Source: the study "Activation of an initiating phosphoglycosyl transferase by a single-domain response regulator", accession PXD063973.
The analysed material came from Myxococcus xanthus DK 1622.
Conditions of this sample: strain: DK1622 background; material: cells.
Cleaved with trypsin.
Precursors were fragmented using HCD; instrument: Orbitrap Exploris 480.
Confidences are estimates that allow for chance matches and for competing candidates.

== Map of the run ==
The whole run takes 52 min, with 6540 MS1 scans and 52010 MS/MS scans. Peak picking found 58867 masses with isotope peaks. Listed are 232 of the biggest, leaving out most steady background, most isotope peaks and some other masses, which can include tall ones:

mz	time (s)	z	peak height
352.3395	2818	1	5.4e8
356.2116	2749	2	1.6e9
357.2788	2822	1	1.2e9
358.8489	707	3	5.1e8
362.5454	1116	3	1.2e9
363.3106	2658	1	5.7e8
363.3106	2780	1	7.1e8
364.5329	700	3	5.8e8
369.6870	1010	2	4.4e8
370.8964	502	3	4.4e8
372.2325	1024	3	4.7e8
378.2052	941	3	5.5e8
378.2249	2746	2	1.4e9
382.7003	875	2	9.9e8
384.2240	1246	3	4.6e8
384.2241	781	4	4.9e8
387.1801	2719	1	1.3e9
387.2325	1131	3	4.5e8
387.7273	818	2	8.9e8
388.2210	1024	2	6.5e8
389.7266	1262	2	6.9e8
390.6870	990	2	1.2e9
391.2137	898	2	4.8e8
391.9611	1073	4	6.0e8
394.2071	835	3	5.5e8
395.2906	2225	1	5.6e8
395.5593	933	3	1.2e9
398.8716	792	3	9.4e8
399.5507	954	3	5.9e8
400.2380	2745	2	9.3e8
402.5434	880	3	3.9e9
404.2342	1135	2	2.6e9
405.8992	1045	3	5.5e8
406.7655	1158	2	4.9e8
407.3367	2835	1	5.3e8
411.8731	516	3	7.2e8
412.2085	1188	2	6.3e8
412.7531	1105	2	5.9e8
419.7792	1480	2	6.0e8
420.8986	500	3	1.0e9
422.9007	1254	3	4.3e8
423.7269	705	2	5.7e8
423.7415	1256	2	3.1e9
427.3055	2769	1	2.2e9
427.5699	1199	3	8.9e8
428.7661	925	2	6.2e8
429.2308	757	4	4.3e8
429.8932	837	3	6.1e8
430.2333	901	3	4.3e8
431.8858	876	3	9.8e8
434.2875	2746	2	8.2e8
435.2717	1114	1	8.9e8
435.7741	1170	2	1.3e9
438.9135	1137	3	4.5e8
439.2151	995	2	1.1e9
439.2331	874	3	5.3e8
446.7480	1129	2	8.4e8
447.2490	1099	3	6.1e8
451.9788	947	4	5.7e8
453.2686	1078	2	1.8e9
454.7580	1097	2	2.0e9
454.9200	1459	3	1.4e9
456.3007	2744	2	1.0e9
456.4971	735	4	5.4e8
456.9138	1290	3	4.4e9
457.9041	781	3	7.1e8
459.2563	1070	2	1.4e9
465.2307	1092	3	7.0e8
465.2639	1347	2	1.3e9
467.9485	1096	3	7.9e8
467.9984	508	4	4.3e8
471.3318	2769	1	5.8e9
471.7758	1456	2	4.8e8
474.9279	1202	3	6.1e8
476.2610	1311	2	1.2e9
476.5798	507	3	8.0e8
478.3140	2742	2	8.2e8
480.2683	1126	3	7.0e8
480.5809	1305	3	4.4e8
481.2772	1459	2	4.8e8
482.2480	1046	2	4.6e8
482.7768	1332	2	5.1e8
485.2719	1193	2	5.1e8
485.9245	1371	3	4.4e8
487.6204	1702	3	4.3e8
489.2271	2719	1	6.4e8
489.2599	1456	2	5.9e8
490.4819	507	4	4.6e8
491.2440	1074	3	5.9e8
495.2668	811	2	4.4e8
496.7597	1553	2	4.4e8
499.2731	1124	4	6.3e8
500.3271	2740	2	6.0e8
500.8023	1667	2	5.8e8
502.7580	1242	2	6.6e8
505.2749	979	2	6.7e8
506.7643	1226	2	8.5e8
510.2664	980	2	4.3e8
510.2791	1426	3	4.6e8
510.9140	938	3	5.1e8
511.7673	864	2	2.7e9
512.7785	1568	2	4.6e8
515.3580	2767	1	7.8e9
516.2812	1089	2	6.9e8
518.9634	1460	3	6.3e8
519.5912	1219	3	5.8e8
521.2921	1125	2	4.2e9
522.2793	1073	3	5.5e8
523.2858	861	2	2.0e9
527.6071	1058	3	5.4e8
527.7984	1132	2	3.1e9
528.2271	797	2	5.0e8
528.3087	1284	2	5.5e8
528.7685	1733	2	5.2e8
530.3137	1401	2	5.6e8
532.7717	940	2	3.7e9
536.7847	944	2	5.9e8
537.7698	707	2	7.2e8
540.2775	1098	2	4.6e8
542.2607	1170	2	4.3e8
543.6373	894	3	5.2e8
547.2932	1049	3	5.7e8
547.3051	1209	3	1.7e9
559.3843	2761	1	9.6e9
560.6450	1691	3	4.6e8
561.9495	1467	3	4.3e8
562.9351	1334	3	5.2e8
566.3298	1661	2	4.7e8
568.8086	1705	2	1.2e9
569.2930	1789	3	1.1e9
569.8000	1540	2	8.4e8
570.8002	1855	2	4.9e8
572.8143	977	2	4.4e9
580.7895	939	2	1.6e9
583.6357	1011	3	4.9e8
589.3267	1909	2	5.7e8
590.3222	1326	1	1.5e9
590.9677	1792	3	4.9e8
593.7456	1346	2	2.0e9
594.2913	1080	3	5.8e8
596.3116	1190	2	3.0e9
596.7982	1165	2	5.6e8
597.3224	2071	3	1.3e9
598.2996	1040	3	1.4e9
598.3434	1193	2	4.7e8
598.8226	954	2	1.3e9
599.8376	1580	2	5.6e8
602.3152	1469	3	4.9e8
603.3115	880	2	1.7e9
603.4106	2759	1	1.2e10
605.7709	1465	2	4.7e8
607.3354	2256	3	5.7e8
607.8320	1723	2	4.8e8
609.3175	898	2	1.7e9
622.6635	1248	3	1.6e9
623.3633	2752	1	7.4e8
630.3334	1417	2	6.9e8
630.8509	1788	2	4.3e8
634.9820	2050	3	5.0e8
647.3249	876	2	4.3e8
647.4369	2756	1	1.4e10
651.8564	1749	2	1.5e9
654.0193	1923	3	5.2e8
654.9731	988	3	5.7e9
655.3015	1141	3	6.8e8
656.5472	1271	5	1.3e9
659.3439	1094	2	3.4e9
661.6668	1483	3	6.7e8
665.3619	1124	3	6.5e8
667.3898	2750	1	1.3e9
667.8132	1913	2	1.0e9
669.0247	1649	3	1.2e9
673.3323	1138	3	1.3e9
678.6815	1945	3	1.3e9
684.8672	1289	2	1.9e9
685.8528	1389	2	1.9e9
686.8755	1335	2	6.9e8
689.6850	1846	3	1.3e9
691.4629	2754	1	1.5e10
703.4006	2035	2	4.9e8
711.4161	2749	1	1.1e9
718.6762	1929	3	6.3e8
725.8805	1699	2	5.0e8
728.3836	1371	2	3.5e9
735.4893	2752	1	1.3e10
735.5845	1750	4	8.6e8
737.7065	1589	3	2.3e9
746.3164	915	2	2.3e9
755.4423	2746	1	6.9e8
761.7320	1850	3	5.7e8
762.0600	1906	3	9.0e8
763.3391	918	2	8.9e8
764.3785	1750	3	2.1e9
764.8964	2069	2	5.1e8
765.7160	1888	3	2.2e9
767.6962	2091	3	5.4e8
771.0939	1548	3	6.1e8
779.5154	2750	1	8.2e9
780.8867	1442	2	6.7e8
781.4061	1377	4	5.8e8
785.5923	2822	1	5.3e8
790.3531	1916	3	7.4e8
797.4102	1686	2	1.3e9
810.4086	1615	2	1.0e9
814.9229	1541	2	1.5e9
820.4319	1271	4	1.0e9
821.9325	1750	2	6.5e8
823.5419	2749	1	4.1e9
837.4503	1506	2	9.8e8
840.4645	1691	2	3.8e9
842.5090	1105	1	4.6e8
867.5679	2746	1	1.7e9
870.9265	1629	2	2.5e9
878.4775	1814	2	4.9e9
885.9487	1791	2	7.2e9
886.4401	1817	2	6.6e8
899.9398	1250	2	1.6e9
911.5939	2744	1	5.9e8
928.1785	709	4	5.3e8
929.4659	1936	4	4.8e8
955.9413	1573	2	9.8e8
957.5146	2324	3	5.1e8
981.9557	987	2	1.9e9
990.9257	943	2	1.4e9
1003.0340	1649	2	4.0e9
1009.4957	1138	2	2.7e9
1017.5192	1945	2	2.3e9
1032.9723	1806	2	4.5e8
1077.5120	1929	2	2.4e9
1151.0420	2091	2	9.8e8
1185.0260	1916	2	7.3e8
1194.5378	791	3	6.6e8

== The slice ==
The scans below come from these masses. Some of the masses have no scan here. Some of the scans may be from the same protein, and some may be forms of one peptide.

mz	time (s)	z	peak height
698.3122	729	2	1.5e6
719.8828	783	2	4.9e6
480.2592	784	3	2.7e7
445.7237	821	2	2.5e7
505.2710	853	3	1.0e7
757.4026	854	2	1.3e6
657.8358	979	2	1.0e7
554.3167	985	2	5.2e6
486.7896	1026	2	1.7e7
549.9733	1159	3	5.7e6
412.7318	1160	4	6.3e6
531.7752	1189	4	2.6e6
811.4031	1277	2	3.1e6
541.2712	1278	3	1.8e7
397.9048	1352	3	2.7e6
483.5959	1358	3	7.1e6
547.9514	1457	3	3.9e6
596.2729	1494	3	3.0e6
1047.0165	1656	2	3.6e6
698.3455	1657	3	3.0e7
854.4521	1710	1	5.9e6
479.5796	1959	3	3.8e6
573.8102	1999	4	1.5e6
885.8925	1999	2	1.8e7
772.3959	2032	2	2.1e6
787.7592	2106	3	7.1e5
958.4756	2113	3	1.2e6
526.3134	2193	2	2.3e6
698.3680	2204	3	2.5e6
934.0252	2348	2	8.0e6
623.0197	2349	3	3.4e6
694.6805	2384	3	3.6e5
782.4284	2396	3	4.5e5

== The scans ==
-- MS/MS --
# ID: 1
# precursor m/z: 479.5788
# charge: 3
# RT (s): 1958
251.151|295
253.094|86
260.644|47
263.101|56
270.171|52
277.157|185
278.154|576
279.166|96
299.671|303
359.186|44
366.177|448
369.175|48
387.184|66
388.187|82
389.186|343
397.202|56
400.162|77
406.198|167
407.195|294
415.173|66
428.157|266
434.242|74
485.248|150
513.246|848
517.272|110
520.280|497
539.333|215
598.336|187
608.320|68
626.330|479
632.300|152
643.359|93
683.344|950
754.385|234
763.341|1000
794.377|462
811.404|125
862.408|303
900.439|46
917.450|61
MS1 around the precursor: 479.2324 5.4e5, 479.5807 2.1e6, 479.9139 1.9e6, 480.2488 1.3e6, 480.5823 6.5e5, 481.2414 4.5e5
Peptide: LHDFLQYLEMK, probability 99%
Protein: Cyclic nucleotide-binding domain protein (MXAN_2702, Q1D8V4)
Assigned peaks: 683.344: y5, 513.246: b4, 278.154: y2, 520.280: y4, 626.330: b5, 794.377: y6-NH3, 366.177: b3, 389.186: y3-H2O, 251.151: b2, 407.195: y3, 754.385: b6, 598.336: a5, 277.157: int. YL, 406.198: int. YLE, 485.248: a4, 811.404: y6, 253.094: int. HD, 388.187: int. YLE-H2O, 400.162: int. HDF, 608.320: b5-H2O, 917.450: b7, 263.101: int. DF, 397.202: y6-H2O++, 260.644: y4++

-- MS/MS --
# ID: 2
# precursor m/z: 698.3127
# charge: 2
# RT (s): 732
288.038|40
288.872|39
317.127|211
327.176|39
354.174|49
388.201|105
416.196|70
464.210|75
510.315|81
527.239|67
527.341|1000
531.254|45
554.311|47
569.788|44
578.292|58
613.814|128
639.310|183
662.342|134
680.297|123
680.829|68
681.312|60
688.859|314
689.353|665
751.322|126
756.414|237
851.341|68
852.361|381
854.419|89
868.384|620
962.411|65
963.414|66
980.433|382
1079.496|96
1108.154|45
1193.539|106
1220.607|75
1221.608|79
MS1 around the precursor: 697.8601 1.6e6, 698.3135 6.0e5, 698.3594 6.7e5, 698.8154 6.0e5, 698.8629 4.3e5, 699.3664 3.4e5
Peptide: AMNVQTATDSSDR, probability 99%
Protein: Peptidase, M20 (Glutamate carboxypeptidase) family (MXAN_0543, Q1DEW1)
Assigned peaks: 980.433: y9, 852.361: y8, 317.127: b3, 751.322: y7, 1193.539: y11, 388.201: a4, 1079.496: y10, 464.210: y4, 416.196: b4, 963.414: y9-H2O 13C, 962.411: y9-H2O

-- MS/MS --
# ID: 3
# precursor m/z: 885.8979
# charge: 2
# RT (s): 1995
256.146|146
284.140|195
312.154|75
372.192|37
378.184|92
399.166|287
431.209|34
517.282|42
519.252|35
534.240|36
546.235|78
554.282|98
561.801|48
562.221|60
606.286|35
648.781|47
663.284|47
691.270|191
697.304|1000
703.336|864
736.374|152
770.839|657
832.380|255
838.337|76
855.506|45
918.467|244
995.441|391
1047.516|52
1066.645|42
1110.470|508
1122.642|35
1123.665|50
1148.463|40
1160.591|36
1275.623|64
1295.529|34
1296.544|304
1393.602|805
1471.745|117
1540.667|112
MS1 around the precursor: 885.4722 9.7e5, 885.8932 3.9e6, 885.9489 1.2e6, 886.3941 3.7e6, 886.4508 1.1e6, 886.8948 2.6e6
Peptide: not identified
Some peaks fit a peptide that may have been co-isolated: EAVPVDLEPLGNDQFK/2 at m/z 885.95, with 918.467: y8, 1047.516: y9, 1160.591: y10, 1275.623: y11, 1471.745: y13

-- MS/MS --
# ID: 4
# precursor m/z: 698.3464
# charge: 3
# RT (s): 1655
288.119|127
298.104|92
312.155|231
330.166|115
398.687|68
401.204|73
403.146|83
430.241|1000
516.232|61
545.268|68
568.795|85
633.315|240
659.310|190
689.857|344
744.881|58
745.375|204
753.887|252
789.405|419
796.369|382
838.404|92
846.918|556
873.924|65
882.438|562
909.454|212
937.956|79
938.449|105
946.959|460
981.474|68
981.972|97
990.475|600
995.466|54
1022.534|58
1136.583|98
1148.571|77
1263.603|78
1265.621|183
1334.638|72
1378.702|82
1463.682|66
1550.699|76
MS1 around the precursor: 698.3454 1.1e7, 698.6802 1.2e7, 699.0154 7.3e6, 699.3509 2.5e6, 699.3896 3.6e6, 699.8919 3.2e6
Peptide: LSEADAQIENLLHNDPASR, probability 99%
Protein: Cyclic nucleotide-binding domain protein (MXAN_2702, Q1D8V4)
Assigned peaks: 430.241: y4, 990.475: y18++, 882.438: y16++, 846.918: y15++, 946.959: y17++, 789.405: y14++, 796.369: y7, 689.857: y12++, 753.887: y13++, 633.315: y11++, 312.155: b3-H2O, 909.454: y8, 745.375: y13-NH3++, 659.310: y6, 1265.621: y11, 288.119: int. SEA, 330.166: b3, 938.449: y17-NH3++, 1136.583: y10, 981.972: y18-H2O++ 13C, 838.404: y15-NH3++, 568.795: y10++, 403.146: int. SEAD, 1378.702: y12, 937.956: y17-H2O++, 401.204: b4, 398.687: y7++, 981.474: y18-H2O++, 545.268: y5, 873.924: y16-NH3++, 516.232: b5, 744.881: y13-H2O++, 1022.534: y9

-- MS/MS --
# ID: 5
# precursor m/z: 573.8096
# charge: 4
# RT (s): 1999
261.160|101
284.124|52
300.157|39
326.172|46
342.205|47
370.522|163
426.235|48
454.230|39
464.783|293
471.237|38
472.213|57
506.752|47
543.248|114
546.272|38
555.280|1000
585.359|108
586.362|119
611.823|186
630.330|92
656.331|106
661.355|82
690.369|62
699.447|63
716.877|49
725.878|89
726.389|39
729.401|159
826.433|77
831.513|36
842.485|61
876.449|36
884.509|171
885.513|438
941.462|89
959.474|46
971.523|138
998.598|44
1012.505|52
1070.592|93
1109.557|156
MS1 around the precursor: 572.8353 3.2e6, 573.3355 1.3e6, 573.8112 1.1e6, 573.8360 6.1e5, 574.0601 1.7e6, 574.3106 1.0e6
Peptide: AKEIGMVLEVLPADGLLAHC[Carbamidomethyl]R, probability 99%
Protein: 3-hydroxybutyryl-CoA dehydratase (crt, Q1D5U2)
Assigned peaks: 555.280: y10++, 611.823: y11++, 370.522: y10+++, 729.401: b7, 1109.557: y10, 971.523: b9, 543.248: y4, 656.331: y5, 1070.592: b10, 630.330: b6, 941.462: y8, 725.878: y13++, 661.355: y12++, 826.433: y7, 842.485: b8, 472.213: y3, 1012.505: y9, 284.124: int. PAD, 716.877: y13-H2O++, 506.752: y9++, 342.205: int. VLE, 454.230: int. PADGL, 300.157: int. EIG, 546.272: y10-H2O++, 471.237: y8++

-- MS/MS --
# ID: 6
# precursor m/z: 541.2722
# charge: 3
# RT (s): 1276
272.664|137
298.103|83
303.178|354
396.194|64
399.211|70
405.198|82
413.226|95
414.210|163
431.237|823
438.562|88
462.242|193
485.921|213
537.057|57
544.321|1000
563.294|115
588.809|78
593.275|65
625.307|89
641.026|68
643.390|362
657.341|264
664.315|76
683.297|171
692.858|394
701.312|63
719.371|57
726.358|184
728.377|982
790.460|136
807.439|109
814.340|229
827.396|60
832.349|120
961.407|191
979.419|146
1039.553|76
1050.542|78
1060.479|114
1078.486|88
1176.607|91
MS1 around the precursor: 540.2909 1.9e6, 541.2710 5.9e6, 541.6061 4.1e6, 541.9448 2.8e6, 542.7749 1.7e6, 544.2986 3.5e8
Peptide: EGEAGKEMFVIQAGR, probability 99%
Protein: Cyclic nucleotide-binding domain protein (MXAN_2702, Q1D8V4)
Assigned peaks: 544.321: y5, 431.237: y4, 643.390: y6, 303.178: y3, 814.340: b8-H2O, 961.407: b9-H2O, 683.297: b7-H2O, 414.210: y4-NH3, 979.419: b9, 272.664: y5++, 790.460: y7, 832.349: b8, 1060.479: b10-H2O, 413.226: y4-H2O, 1078.486: b10, 298.103: b3-H2O, 1050.542: y9, 701.312: b7

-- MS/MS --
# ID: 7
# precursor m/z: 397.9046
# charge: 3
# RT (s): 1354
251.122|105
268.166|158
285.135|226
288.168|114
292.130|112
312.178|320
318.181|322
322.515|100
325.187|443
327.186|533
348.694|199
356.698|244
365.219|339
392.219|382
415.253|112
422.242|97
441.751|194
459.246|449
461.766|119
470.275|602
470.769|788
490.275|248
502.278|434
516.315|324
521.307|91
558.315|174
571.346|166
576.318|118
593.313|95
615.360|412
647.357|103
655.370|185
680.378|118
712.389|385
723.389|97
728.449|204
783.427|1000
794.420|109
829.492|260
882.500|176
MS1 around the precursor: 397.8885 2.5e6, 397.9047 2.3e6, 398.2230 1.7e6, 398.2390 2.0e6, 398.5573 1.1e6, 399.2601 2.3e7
Peptide: LVPVAGPVFHR, probability 99%
Protein: Hydrolase, alpha/beta fold family (MXAN_5667, Q1D0L8)
Assigned peaks: 783.427: y7, 327.186: y9+++, 459.246: y3, 325.187: int. PVAG, 712.389: y6, 392.219: y7++, 312.178: y2, 490.275: y9++, 356.698: y6++, 441.751: y8++, 655.370: y5, 882.500: y8, 558.315: y4, 268.166: int. PVA, 422.242: int. PVAGP, 521.307: int. PVAGPV

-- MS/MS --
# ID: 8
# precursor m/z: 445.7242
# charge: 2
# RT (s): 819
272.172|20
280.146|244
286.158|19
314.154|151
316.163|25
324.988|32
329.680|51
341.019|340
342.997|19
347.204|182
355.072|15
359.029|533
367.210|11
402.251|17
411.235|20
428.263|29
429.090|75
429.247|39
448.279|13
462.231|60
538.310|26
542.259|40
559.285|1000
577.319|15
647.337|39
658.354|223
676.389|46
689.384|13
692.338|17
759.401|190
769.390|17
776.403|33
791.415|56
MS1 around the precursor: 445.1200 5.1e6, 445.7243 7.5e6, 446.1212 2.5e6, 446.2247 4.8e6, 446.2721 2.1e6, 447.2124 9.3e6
Peptide: MTVPDTAR, probability 99%
Protein: Cyclic nucleotide-binding domain protein (MXAN_2702, Q1D8V4)
Assigned peaks: 559.285: y5, 280.146: y5++, 658.354: y6, 759.401: y7, 347.204: y3, 314.154: b3-H2O, 462.231: y4, 329.680: y6++, 542.259: y5-NH3
Probably mixed in: VDVETVTK/2 at m/z 445.75, with 448.279: y4, 577.319: y5, 676.389: y6, 791.415: y7

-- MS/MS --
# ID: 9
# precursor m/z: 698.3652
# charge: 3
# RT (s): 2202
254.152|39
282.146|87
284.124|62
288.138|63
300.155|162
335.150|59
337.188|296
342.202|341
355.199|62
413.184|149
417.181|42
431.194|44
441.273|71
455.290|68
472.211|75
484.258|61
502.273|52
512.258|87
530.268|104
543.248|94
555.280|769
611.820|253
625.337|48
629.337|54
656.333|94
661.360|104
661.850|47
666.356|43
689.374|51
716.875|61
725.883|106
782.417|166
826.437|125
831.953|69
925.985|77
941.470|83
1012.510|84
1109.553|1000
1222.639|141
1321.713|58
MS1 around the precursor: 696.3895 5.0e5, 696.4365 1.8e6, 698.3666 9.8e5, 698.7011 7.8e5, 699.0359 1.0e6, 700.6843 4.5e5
Against scan 5, this peptide measures about 199.14 Da lighter. Shared peaks include that scan's y7, y8, y9, y10, y10++, y11++, y12++ and y13++. Moved by the same mass: scan 5's b6 to 431.194 (b4 here), b7 to 530.268 (b5 here).
Peptide: EIGMVLEVLPADGLLAHC[Carbamidomethyl]R, probability 99%
Protein: 3-hydroxybutyryl-CoA dehydratase (crt, Q1D5U2)
Assigned peaks: 1109.553: y10, 555.280: y10++, 342.202: int. VLE, 611.820: y11++, 782.417: y14++, 300.155: b3, 413.184: b4-H2O, 1222.639: y11, 826.437: y7, 725.883: y13++, 661.360: y12++, 530.268: b5, 656.333: y5, 543.248: y4, 512.258: b5-H2O, 282.146: b3-H2O, 1012.510: y9, 941.470: y8, 925.985: y17++, 472.211: y3, 441.273: int. VLEV, 831.953: y15++, 455.290: int. LEVL, 288.138: int. GMV, 284.124: int. PAD, 716.875: y13-H2O++, 335.150: y2, 1321.713: y12, 502.273: a5, 625.337: b6-H2O, 431.194: b4

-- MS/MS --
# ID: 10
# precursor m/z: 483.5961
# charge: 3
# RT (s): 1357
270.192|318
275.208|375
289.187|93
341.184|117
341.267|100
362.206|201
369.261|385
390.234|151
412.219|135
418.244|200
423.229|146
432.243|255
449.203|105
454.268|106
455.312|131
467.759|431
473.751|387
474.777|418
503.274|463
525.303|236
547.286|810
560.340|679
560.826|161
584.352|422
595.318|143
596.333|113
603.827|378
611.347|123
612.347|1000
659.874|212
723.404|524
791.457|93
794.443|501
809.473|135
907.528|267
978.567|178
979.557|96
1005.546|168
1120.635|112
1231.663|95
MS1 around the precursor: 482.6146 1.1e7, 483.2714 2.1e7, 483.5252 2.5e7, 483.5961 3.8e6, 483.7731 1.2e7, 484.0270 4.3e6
Peptide: ELIFTGDRIDAAK, probability 90%
Protein: 3-hydroxybutyryl-CoA dehydratase (crt, Q1D5U2)
Assigned peaks: 547.286: y10++, 473.751: y9++, 603.827: y11++, 423.229: y8++, 595.318: y11-NH3++, 289.187: y3
Probably mixed in: RIVNEPTAAALAYGLDKK/4 at m/z 483.28, with 270.192: b2, 275.208: y2, 369.261: b3, 390.234: y3, 560.340: y5, 612.347: b5, 723.404: y6, 794.443: y7, 907.528: y8, 978.567: y9, 1120.635: y11

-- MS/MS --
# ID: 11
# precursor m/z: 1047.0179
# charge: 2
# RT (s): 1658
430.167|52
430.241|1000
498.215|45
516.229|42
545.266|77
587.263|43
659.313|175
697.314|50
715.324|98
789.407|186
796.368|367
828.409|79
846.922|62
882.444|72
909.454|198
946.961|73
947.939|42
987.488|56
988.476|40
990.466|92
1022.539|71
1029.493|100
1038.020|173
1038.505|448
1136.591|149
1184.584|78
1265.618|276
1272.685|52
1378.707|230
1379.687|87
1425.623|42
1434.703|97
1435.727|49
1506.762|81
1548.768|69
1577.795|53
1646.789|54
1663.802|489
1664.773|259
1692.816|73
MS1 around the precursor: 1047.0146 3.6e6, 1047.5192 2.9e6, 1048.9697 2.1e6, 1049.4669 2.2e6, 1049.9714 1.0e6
The same neutral mass as scan 4, in a different charge state and at about the same time. Shared peaks include scan 4's y10, y11, y12, y14++, y15++, y16++, y17++ and y18++.
Peptide: LSEADAQIENLLHNDPASR, probability 99%
Protein: Cyclic nucleotide-binding domain protein (MXAN_2702, Q1D8V4)
Assigned peaks: 430.241: y4, 1663.802: b15, 1038.505: precursor-NH3++, 796.368: y7, 1265.618: y11, 1378.707: y12, 909.454: y8, 789.407: y14++, 659.313: y6, 1038.020: precursor-H2O++, 1136.591: y10, 715.324: b7, 1434.703: b13, 990.466: y18++, 1506.762: y13, 828.409: b8, 1184.584: b11, 545.266: y5, 1692.816: y15, 946.961: y17++, 882.444: y16++, 1022.539: y9, 1548.768: b14, 846.922: y15++, 1646.789: b15-NH3, 1577.795: y14, 697.314: b7-H2O, 498.215: b5-H2O, 587.263: b6, 516.229: b5

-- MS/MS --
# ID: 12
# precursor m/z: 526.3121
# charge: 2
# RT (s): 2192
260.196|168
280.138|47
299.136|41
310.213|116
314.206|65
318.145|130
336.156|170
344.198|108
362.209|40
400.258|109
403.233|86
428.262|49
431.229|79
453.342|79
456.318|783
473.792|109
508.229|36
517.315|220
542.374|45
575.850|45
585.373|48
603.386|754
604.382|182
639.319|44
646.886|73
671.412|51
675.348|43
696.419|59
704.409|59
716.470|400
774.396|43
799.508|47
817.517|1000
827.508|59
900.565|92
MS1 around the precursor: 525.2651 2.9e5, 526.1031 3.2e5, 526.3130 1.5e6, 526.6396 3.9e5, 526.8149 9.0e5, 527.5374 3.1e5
Peptide: SFTLFPVLK, probability 99%
Protein: Branched-chain amino acid ABC transporter, ATP-binding protein (MXAN_6661, Q1CXU5)
Assigned peaks: 817.517: y7, 456.318: y4, 603.386: y5, 716.470: y6, 336.156: b3, 260.196: y2, 318.145: b3-H2O, 310.213: int. PVL, 473.792: y8-H2O++, 400.258: y7-H2O++, 344.198: int. FPV, 431.229: b4-H2O, 799.508: y7-H2O, 675.348: b6-H2O, 362.209: int. FTL

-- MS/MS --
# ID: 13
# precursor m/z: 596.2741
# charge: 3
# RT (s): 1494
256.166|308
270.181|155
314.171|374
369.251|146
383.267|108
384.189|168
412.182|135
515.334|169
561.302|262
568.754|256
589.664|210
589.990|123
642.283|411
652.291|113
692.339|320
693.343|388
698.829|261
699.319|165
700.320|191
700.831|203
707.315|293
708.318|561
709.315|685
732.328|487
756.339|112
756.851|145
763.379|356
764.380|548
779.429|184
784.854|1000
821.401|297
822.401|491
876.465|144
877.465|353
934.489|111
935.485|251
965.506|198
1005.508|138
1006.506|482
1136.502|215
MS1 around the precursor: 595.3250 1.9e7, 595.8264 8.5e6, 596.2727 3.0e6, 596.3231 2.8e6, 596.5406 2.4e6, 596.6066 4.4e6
Peptide: AFGDLFGSEDQREGMK, probability 90%
Protein: 3-hydroxybutyryl-CoA dehydratase (crt, Q1D5U2)
Assigned peaks: 784.854: y14++, 642.283: y11++, 698.829: y12++, 568.754: y10++, 1136.502: y10, 756.339: y13++

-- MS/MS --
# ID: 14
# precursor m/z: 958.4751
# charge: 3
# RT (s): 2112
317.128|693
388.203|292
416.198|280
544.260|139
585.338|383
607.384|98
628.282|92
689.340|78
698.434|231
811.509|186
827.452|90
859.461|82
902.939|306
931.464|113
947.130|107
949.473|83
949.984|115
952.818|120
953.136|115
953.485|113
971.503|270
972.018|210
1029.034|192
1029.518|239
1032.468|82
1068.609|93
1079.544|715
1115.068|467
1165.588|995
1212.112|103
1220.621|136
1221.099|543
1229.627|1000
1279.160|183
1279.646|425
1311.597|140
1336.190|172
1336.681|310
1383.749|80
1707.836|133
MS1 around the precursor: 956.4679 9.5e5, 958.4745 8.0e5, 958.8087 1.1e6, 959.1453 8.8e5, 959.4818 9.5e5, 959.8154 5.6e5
Peptide: AMNVQTATDSSDRIWEQEILPALER, probability 99%
Protein: Peptidase, M20 (Glutamate carboxypeptidase) family (MXAN_0543, Q1DEW1)
Assigned peaks: 1229.627: y21++, 1165.588: y20++, 1079.544: y18++, 317.128: b3, 1221.099: y21-NH3++, 1115.068: y19++, 585.338: y5, 1336.681: y23++ 13C, 388.203: a4, 416.198: b4, 971.503: y16++, 698.434: y6, 1029.034: y17++, 811.509: y7, 1279.160: y22++, 1336.190: y23++, 544.260: b5, 1220.621: y21-H2O++, 952.818: precursor-NH3+++, 1068.609: y9, 628.282: b6-NH3, 1383.749: y11

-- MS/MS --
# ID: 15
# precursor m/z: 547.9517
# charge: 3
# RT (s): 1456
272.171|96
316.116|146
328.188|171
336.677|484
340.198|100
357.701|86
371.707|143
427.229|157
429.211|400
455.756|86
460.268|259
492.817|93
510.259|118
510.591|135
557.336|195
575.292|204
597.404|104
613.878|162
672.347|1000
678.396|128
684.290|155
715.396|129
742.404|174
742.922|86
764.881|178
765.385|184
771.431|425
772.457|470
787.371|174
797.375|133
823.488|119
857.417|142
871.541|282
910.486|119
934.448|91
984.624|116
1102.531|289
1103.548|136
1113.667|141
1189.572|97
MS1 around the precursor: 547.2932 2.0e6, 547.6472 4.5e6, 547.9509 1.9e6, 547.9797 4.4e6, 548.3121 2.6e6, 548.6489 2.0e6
Peptide: IPNKSPAFDPDWVR, probability 99%
Protein: Peptidase, M20 (Glutamate carboxypeptidase) family (MXAN_0543, Q1DEW1)
Assigned peaks: 672.347: y5, 336.677: y5++, 1102.531: y9, 460.268: y3, 575.292: y4, 765.385: y13++ 13C, 764.881: y13++, 787.371: y6, 427.229: int. PNKS, 510.591: y13+++ 13C, 510.259: y13+++, 340.198: int. PNK, 1189.572: y10, 934.448: y7

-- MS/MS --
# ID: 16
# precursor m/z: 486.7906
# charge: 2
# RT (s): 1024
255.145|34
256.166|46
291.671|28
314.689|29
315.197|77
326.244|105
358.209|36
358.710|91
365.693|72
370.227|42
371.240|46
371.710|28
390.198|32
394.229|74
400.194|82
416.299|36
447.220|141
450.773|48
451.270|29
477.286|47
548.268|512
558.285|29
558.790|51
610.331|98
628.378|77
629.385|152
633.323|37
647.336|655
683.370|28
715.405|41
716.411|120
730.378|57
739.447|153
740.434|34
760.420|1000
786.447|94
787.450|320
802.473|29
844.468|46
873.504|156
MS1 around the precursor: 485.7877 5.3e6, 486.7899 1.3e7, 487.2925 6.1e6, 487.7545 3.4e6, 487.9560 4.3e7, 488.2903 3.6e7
Peptide: VLIVTGGGEK, probability 99%
Protein: 3-hydroxybutyryl-CoA dehydratase (crt, Q1D5U2)
Assigned peaks: 760.420: y8, 647.336: y7, 548.268: y6, 873.504: y9, 447.220: y5, 326.244: b3, 390.198: y4, 371.710: y8-H2O++

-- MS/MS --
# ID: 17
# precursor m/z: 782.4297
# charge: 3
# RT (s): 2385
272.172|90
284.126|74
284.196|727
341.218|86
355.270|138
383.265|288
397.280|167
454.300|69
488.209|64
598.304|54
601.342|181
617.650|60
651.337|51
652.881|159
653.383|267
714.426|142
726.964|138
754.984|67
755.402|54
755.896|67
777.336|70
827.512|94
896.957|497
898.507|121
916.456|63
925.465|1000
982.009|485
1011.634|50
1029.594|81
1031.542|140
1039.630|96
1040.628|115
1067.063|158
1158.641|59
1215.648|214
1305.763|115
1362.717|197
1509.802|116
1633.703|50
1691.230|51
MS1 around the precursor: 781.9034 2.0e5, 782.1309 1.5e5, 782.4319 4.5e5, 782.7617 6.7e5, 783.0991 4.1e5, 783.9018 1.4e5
Peptide: VLAVLGPGEFFGEMAIISNKPR, probability 99%
Protein: Cyclic nucleotide-binding domain protein (MXAN_2702, Q1D8V4)
Assigned peaks: 925.465: y17++, 284.196: b3, 896.957: y16++, 982.009: y18++, 383.265: b4, 1215.648: y11, 1362.717: y12, 601.342: y5, 397.280: int. LAVL, 1067.063: y20++, 714.426: y6, 1031.542: y19++, 355.270: a4, 1509.802: y13, 827.512: y7, 272.172: y2, 341.218: int. AVLG, 1029.594: y9, 284.126: int. PGE, 916.456: y17-H2O++, 1158.641: y10, 755.402: y13++

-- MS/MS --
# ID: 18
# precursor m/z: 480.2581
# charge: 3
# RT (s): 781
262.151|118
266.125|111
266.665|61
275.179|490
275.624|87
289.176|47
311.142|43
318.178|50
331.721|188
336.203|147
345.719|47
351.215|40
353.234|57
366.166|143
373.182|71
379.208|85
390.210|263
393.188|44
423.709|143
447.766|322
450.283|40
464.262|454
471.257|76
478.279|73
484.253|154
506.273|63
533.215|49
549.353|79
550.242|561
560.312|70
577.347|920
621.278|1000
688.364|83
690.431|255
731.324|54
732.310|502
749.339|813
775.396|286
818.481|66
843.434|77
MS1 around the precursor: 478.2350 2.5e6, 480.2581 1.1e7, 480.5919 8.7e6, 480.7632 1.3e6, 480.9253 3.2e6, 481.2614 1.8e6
Peptide: VVHQIIQAC[Carbamidomethyl]QSR, probability 99%
Protein: Cyclic nucleotide-binding domain protein (MXAN_2702, Q1D8V4)
Assigned peaks: 621.278: y5, 577.347: b5, 749.339: y6, 550.242: y4, 732.310: y6-NH3, 464.262: b4, 390.210: y3, 690.431: b6, 336.203: b3, 366.166: y6-H2O++, 262.151: y2, 266.125: int. HQ, 275.624: y4++, 379.208: int. HQI, 549.353: a5, 478.279: int. VHQI, 373.182: y3-NH3, 818.481: b7, 731.324: y6-H2O, 533.215: y4-NH3, 289.176: b5++, 345.719: b6++, 311.142: y5++

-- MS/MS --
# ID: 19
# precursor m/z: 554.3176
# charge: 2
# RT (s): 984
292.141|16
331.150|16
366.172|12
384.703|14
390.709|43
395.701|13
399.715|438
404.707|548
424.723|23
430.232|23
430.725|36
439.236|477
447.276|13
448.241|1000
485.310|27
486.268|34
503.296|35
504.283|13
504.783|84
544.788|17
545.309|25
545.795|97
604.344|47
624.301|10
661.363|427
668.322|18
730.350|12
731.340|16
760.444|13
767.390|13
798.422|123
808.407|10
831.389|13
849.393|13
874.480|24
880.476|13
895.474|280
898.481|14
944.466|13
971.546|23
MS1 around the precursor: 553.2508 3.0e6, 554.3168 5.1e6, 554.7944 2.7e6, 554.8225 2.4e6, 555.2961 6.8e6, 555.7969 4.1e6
Peptide: no confident match

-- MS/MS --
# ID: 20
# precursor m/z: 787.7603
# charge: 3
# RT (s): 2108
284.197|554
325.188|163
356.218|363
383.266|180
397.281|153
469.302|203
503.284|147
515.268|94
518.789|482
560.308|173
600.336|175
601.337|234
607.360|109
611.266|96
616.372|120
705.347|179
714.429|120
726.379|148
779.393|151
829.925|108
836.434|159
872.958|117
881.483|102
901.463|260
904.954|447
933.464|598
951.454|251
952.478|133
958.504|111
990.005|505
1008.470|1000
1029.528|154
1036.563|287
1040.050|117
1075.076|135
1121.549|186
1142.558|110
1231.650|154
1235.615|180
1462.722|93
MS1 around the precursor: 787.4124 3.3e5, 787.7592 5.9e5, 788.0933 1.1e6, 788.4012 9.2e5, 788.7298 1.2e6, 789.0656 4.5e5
Against scan 17, the neutral mass is about 15.99 Da heavier. The peaks in common include that scan's b3, b4, y5 and y6. Moved by the same mass, divided by the ion's charge: scan 17's y11 to 1231.650, y16++ to 904.954, y17++ to 933.464, y18++ to 990.005.
Peptide: VLAVLGPGEFFGEM[Oxidation]AIISNKPR, probability 90%
Protein: Cyclic nucleotide-binding domain protein (MXAN_2702, Q1D8V4)
Assigned peaks: 933.464: y17++, 284.197: b3, 990.005: y18++, 904.954: y16++, 901.463: y17-CH4SO++, 601.337: y5, 383.266: b4, 325.188: int. LGPG, 1231.650: y11, 397.281: int. LAVL, 714.429: y6, 872.958: y16-CH4SO++

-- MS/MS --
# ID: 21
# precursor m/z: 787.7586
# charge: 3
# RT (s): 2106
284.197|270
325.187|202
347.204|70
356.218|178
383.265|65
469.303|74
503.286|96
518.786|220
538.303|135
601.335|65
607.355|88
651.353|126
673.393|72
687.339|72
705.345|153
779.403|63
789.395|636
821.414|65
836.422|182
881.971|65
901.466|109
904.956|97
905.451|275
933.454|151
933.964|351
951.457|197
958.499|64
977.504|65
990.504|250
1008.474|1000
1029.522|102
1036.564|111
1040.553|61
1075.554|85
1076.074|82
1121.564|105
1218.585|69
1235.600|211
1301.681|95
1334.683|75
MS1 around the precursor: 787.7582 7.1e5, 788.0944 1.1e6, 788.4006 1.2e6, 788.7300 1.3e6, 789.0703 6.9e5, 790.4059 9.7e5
The same precursor as scan 20 and at about the same time. Shared peaks include that scan's b3, b4, y5, y16++ and y17++.
Peptide: VLAVLGPGEFFGEM[Oxidation]AIISNKPR, probability 60%
Protein: Cyclic nucleotide-binding domain protein (MXAN_2702, Q1D8V4), if the peptide is right
Assigned peaks: 284.197: b3, 933.454: y17++, 1036.564: b20-H2O++, 901.466: y17-CH4SO++, 904.956: y16++, 383.265: b4, 601.335: y5

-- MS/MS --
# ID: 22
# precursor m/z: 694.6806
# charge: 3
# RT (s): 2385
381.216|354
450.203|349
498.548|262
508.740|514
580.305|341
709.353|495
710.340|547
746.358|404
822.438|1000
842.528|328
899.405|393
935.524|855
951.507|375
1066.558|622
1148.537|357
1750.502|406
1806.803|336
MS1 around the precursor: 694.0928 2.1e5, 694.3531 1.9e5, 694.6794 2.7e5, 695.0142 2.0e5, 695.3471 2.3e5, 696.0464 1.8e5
Peptide: QMAAEDLSAVMLLEQASFK, probability 90%
Protein: Ribosomal-protein-alanine acetyltransferase (rimI, Q1D780)
Assigned peaks: 822.438: y7, 935.524: y8, 1066.558: y9, 709.353: y6, 899.405: b9-H2O, 381.216: y3, 580.305: y5

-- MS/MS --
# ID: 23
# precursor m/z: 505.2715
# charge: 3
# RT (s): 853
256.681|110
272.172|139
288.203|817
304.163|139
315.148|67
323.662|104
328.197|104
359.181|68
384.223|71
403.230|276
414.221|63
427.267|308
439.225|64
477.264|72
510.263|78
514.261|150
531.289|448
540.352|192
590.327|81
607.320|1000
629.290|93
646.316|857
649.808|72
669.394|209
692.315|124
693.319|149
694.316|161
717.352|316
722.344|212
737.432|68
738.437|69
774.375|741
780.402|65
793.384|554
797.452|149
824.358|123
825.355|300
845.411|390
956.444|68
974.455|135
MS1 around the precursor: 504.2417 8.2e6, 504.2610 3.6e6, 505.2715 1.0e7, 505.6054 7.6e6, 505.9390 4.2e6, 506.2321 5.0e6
Peptide: AKQVIEAGADQDLR, probability 99%
Protein: 3-hydroxybutyryl-CoA dehydratase (crt, Q1D5U2)
Assigned peaks: 646.316: y5, 288.203: y2, 774.375: y7, 531.289: y4, 845.411: y8, 717.352: y6, 427.267: b4, 403.230: y3, 669.394: b6, 540.352: b5, 514.261: y4-NH3, 797.452: b8, 974.455: y9, 328.197: b3, 323.662: y5++, 629.290: y5-NH3, 359.181: y6++, 956.444: y9-H2O, 315.148: y5-NH3++

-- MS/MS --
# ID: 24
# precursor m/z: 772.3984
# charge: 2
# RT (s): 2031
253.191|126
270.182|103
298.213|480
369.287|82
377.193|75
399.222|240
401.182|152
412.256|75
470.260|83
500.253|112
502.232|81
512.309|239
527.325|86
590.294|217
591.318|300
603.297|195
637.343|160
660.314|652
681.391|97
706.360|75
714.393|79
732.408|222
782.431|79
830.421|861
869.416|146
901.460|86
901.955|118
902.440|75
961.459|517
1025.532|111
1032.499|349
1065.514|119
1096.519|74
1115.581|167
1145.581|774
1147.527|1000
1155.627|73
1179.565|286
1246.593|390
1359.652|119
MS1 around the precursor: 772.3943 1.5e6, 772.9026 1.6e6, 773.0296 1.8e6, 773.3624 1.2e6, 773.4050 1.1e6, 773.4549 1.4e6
Peptide: LALVDAMGLGPEMAR, probability 99%
Protein: Hydrolase, alpha/beta fold family (MXAN_5667, Q1D0L8)
Assigned peaks: 1147.527: y11, 830.421: y8, 660.314: y6, 961.459: y9, 298.213: b3, 1246.593: y12, 1032.499: y10, 399.222: int. ALVD, 512.309: b5, 603.297: y5, 714.393: b7, 377.193: y3

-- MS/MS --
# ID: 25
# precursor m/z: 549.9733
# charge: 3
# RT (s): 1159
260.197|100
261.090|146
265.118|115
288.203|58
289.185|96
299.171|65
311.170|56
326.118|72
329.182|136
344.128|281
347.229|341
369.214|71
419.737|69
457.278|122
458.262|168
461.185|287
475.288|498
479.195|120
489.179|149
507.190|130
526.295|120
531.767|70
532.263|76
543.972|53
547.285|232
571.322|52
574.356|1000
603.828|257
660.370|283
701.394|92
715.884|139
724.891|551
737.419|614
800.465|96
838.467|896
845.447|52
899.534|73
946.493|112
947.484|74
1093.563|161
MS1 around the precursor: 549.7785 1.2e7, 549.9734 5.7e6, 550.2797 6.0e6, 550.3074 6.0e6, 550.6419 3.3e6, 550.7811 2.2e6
Relative to scan 10, the neutral mass is about 199.13 Da heavier. Recurring here: that scan's y3, y10++ and y11++.
Peptide: AKELIFTGDRIDAAK, probability 99%
Protein: 3-hydroxybutyryl-CoA dehydratase (crt, Q1D5U2)
Assigned peaks: 724.891: y13++, 660.370: y12++, 603.828: y11++, 547.285: y10++, 1093.563: y10, 715.884: b13++, 329.182: b3, 526.295: y14+++, 946.493: y9, 289.185: y3, 311.170: b3-H2O, 543.972: precursor-H2O+++, 845.447: y8
Probably mixed in: EMTYVQSLK/2 at m/z 549.78, with 260.197: y2, 261.090: b2, 347.229: y3, 475.288: y4, 574.356: y5, 737.419: y6, 838.467: y7

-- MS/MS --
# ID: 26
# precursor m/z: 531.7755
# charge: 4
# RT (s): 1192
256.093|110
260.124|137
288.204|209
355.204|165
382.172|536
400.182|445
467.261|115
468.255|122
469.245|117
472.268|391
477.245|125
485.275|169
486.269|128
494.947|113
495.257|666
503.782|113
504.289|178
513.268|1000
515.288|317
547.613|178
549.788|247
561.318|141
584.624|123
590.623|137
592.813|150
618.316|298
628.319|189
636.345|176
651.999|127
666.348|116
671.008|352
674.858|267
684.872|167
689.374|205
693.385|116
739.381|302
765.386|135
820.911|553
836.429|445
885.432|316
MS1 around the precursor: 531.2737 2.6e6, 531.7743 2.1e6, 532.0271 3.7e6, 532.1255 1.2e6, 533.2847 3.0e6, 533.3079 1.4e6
Peptide: LGALEYELHTRPGASPDAAR, probability 90%
Protein: Hydrolase, alpha/beta fold family (MXAN_5667, Q1D0L8)
Assigned peaks: 820.911: y15++, 671.008: y19+++, 885.432: y16++, 739.381: y14++, 618.316: y12++, 674.858: y13++, 549.788: y11++, 628.319: y17+++, 547.613: y15+++, 590.623: y16+++, 651.999: y18+++, 666.348: y13-NH3++

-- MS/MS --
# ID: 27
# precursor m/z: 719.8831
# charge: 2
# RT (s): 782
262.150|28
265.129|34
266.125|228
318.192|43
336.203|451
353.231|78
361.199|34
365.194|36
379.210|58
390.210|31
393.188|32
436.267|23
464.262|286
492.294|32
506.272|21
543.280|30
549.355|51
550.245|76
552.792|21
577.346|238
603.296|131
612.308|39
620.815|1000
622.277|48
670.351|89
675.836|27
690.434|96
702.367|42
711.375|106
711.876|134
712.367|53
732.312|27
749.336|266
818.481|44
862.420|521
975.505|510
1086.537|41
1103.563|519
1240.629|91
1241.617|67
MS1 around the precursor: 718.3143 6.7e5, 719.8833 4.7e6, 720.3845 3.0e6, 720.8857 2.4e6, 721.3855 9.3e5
The same neutral mass as scan 18, at another charge and at about the same time. Shared peaks include that scan's b4, b5, b6, b7, y2, y3, y4 and y6.
Peptide: VVHQIIQAC[Carbamidomethyl]QSR, probability 99%
Protein: Cyclic nucleotide-binding domain protein (MXAN_2702, Q1D8V4)
Assigned peaks: 620.815: y10++, 862.420: y7, 1103.563: y9, 975.505: y8, 336.203: b3, 464.262: b4, 749.336: y6, 577.346: b5, 266.125: int. HQ, 711.876: precursor-NH3++ 13C, 711.375: precursor-NH3++, 690.434: b6, 1240.629: y10, 670.351: y11++, 550.245: y4, 379.210: int. HQI, 549.355: a5, 818.481: b7, 318.192: b3-H2O, 1086.537: y9-NH3, 612.308: y10-NH3++, 365.194: int. VHQ, 492.294: int. HQII, 390.210: y3, 543.280: y9-H2O++, 262.150: y2, 732.312: y6-NH3, 436.267: a4

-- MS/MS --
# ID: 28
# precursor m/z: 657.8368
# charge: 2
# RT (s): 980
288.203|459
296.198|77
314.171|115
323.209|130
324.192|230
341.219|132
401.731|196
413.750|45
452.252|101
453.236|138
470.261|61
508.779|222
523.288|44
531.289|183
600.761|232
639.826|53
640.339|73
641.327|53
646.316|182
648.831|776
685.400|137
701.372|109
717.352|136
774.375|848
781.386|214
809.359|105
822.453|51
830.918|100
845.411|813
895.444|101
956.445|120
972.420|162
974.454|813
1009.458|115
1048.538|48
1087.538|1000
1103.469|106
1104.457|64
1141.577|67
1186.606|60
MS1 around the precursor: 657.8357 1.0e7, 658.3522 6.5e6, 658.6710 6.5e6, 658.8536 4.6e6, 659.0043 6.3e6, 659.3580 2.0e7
Against scan 23, this peptide measures about 199.13 Da lighter. Shared peaks include that scan's y2, y4, y5, y6, y7, y8 and y9. Moved by the same mass: scan 23's b5 to 341.219 (b3 here), b6 to 470.261 (b4 here).
Peptide: QVIEAGADQDLR, probability 99%
Protein: 3-hydroxybutyryl-CoA dehydratase (crt, Q1D5U2)
Assigned peaks: 1087.538: y10, 774.375: y7, 845.411: y8, 974.454: y9, 648.831: precursor-H2O++, 288.203: y2, 324.192: b3-NH3, 531.289: y4, 646.316: y5, 453.236: b4-NH3, 717.352: y6, 341.219: b3, 323.209: b3-H2O, 956.445: y9-H2O, 1009.458: b10-H2O, 314.171: int. IEA, 452.252: b4-H2O, 470.261: b4, 1186.606: y11, 523.288: b5-H2O

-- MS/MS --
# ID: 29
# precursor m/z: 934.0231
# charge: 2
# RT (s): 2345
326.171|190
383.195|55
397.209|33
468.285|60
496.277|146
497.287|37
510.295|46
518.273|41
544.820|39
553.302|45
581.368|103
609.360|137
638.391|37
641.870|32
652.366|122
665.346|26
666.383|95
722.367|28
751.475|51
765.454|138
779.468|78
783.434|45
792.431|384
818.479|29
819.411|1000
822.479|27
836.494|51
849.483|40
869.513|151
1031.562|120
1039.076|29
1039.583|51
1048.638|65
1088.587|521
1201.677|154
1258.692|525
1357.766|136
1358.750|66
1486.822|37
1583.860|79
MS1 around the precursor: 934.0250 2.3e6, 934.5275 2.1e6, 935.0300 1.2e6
Peptide: LGLPEVGLGVIPGFGGTQR, probability 99%
Protein: 3-hydroxybutyryl-CoA dehydratase (crt, Q1D5U2)
Assigned peaks: 819.411: y8, 1258.692: y13, 1088.587: y11, 792.431: y16++, 326.171: int. PEV, 1201.677: y12, 496.277: int. PEVGL, 609.360: b6, 1357.766: y14, 1031.562: y10, 581.368: a6, 666.383: b7, 1583.860: y16, 779.468: b8, 1048.638: b11, 383.195: int. PEVG, 751.475: a8, 836.494: b9, 510.295: b5, 553.302: int. PEVGLG, 783.434: y16-H2O++, 518.273: y5, 1486.822: y15, 638.391: a7, 397.209: int. GLPE, 818.479: b9-H2O, 722.367: y7, 665.346: y6

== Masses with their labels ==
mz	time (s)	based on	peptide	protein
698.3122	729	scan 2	AMNVQTATDSSDR	Peptidase, M20 (Glutamate carboxypeptidase) family (Q1DEW1)
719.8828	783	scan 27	VVHQIIQAC[Carbamidomethyl]QSR	Cyclic nucleotide-binding domain protein (Q1D8V4)
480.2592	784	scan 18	VVHQIIQAC[Carbamidomethyl]QSR	Cyclic nucleotide-binding domain protein (Q1D8V4)
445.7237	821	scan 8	MTVPDTAR	Cyclic nucleotide-binding domain protein (Q1D8V4)
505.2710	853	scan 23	AKQVIEAGADQDLR	crt
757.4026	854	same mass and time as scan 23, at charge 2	AKQVIEAGADQDLR	crt
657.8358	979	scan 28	QVIEAGADQDLR	crt
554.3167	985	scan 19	no label	-
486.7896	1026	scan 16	VLIVTGGGEK	crt
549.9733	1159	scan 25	AKELIFTGDRIDAAK	crt
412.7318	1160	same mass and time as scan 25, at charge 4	AKELIFTGDRIDAAK	crt
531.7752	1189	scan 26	LGALEYELHTRPGASPDAAR	Hydrolase, alpha/beta fold family (Q1D0L8)
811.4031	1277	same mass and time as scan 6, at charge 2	EGEAGKEMFVIQAGR	Cyclic nucleotide-binding domain protein (Q1D8V4)
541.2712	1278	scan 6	EGEAGKEMFVIQAGR	Cyclic nucleotide-binding domain protein (Q1D8V4)
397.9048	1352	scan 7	LVPVAGPVFHR	Hydrolase, alpha/beta fold family (Q1D0L8)
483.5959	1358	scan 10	ELIFTGDRIDAAK	crt
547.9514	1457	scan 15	IPNKSPAFDPDWVR	Peptidase, M20 (Glutamate carboxypeptidase) family (Q1DEW1)
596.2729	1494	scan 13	AFGDLFGSEDQREGMK	crt
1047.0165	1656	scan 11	LSEADAQIENLLHNDPASR	Cyclic nucleotide-binding domain protein (Q1D8V4)
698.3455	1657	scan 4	LSEADAQIENLLHNDPASR	Cyclic nucleotide-binding domain protein (Q1D8V4)
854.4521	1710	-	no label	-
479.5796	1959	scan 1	LHDFLQYLEMK	Cyclic nucleotide-binding domain protein (Q1D8V4)
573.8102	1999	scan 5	AKEIGMVLEVLPADGLLAHC[Carbamidomethyl]R	crt
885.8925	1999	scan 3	no label	-
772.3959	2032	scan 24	LALVDAMGLGPEMAR	Hydrolase, alpha/beta fold family (Q1D0L8)
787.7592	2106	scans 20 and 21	VLAVLGPGEFFGEM[Oxidation]AIISNKPR	Cyclic nucleotide-binding domain protein (Q1D8V4)
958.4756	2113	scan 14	AMNVQTATDSSDRIWEQEILPALER	Peptidase, M20 (Glutamate carboxypeptidase) family (Q1DEW1)
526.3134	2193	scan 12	SFTLFPVLK	Branched-chain amino acid ABC transporter, ATP-binding protein (Q1CXU5)
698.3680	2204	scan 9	EIGMVLEVLPADGLLAHC[Carbamidomethyl]R	crt
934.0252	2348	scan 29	LGLPEVGLGVIPGFGGTQR	crt
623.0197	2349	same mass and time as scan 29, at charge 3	LGLPEVGLGVIPGFGGTQR	crt
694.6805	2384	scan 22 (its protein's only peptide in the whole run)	QMAAEDLSAVMLLEQASFK	rimI (rests on one peptide)
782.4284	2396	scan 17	VLAVLGPGEFFGEMAIISNKPR	Cyclic nucleotide-binding domain protein (Q1D8V4)

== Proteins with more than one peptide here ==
- Scans 1, 4, 6, 8, 11, 17, 18, 20 and 27: 6 peptides of Cyclic nucleotide-binding domain protein (MXAN_2702, Q1D8V4). These scans cover residues 24-38, 51-72, 114-144 and 192-210 of its 216 residues. Scan 21 may belong here too.
- Scans 2, 14 and 15: 3 peptides of Peptidase, M20 (Glutamate carboxypeptidase) family (MXAN_0543, Q1DEW1). These scans cover residues 50-74 and 78-91 of its 526 residues.
- Scans 5, 9, 10, 13, 16, 23, 25, 28 and 29: 9 peptides of 3-hydroxybutyryl-CoA dehydratase (crt, Q1D5U2). These scans cover residues 49-58, 128-146, 156-191, 208-221 and 230-245 of its 258 residues.
- Scans 7, 24 and 26: 3 peptides of Hydrolase, alpha/beta fold family (MXAN_5667, Q1D0L8). These scans cover residues 141-155, 192-211 and 216-226 of its 296 residues.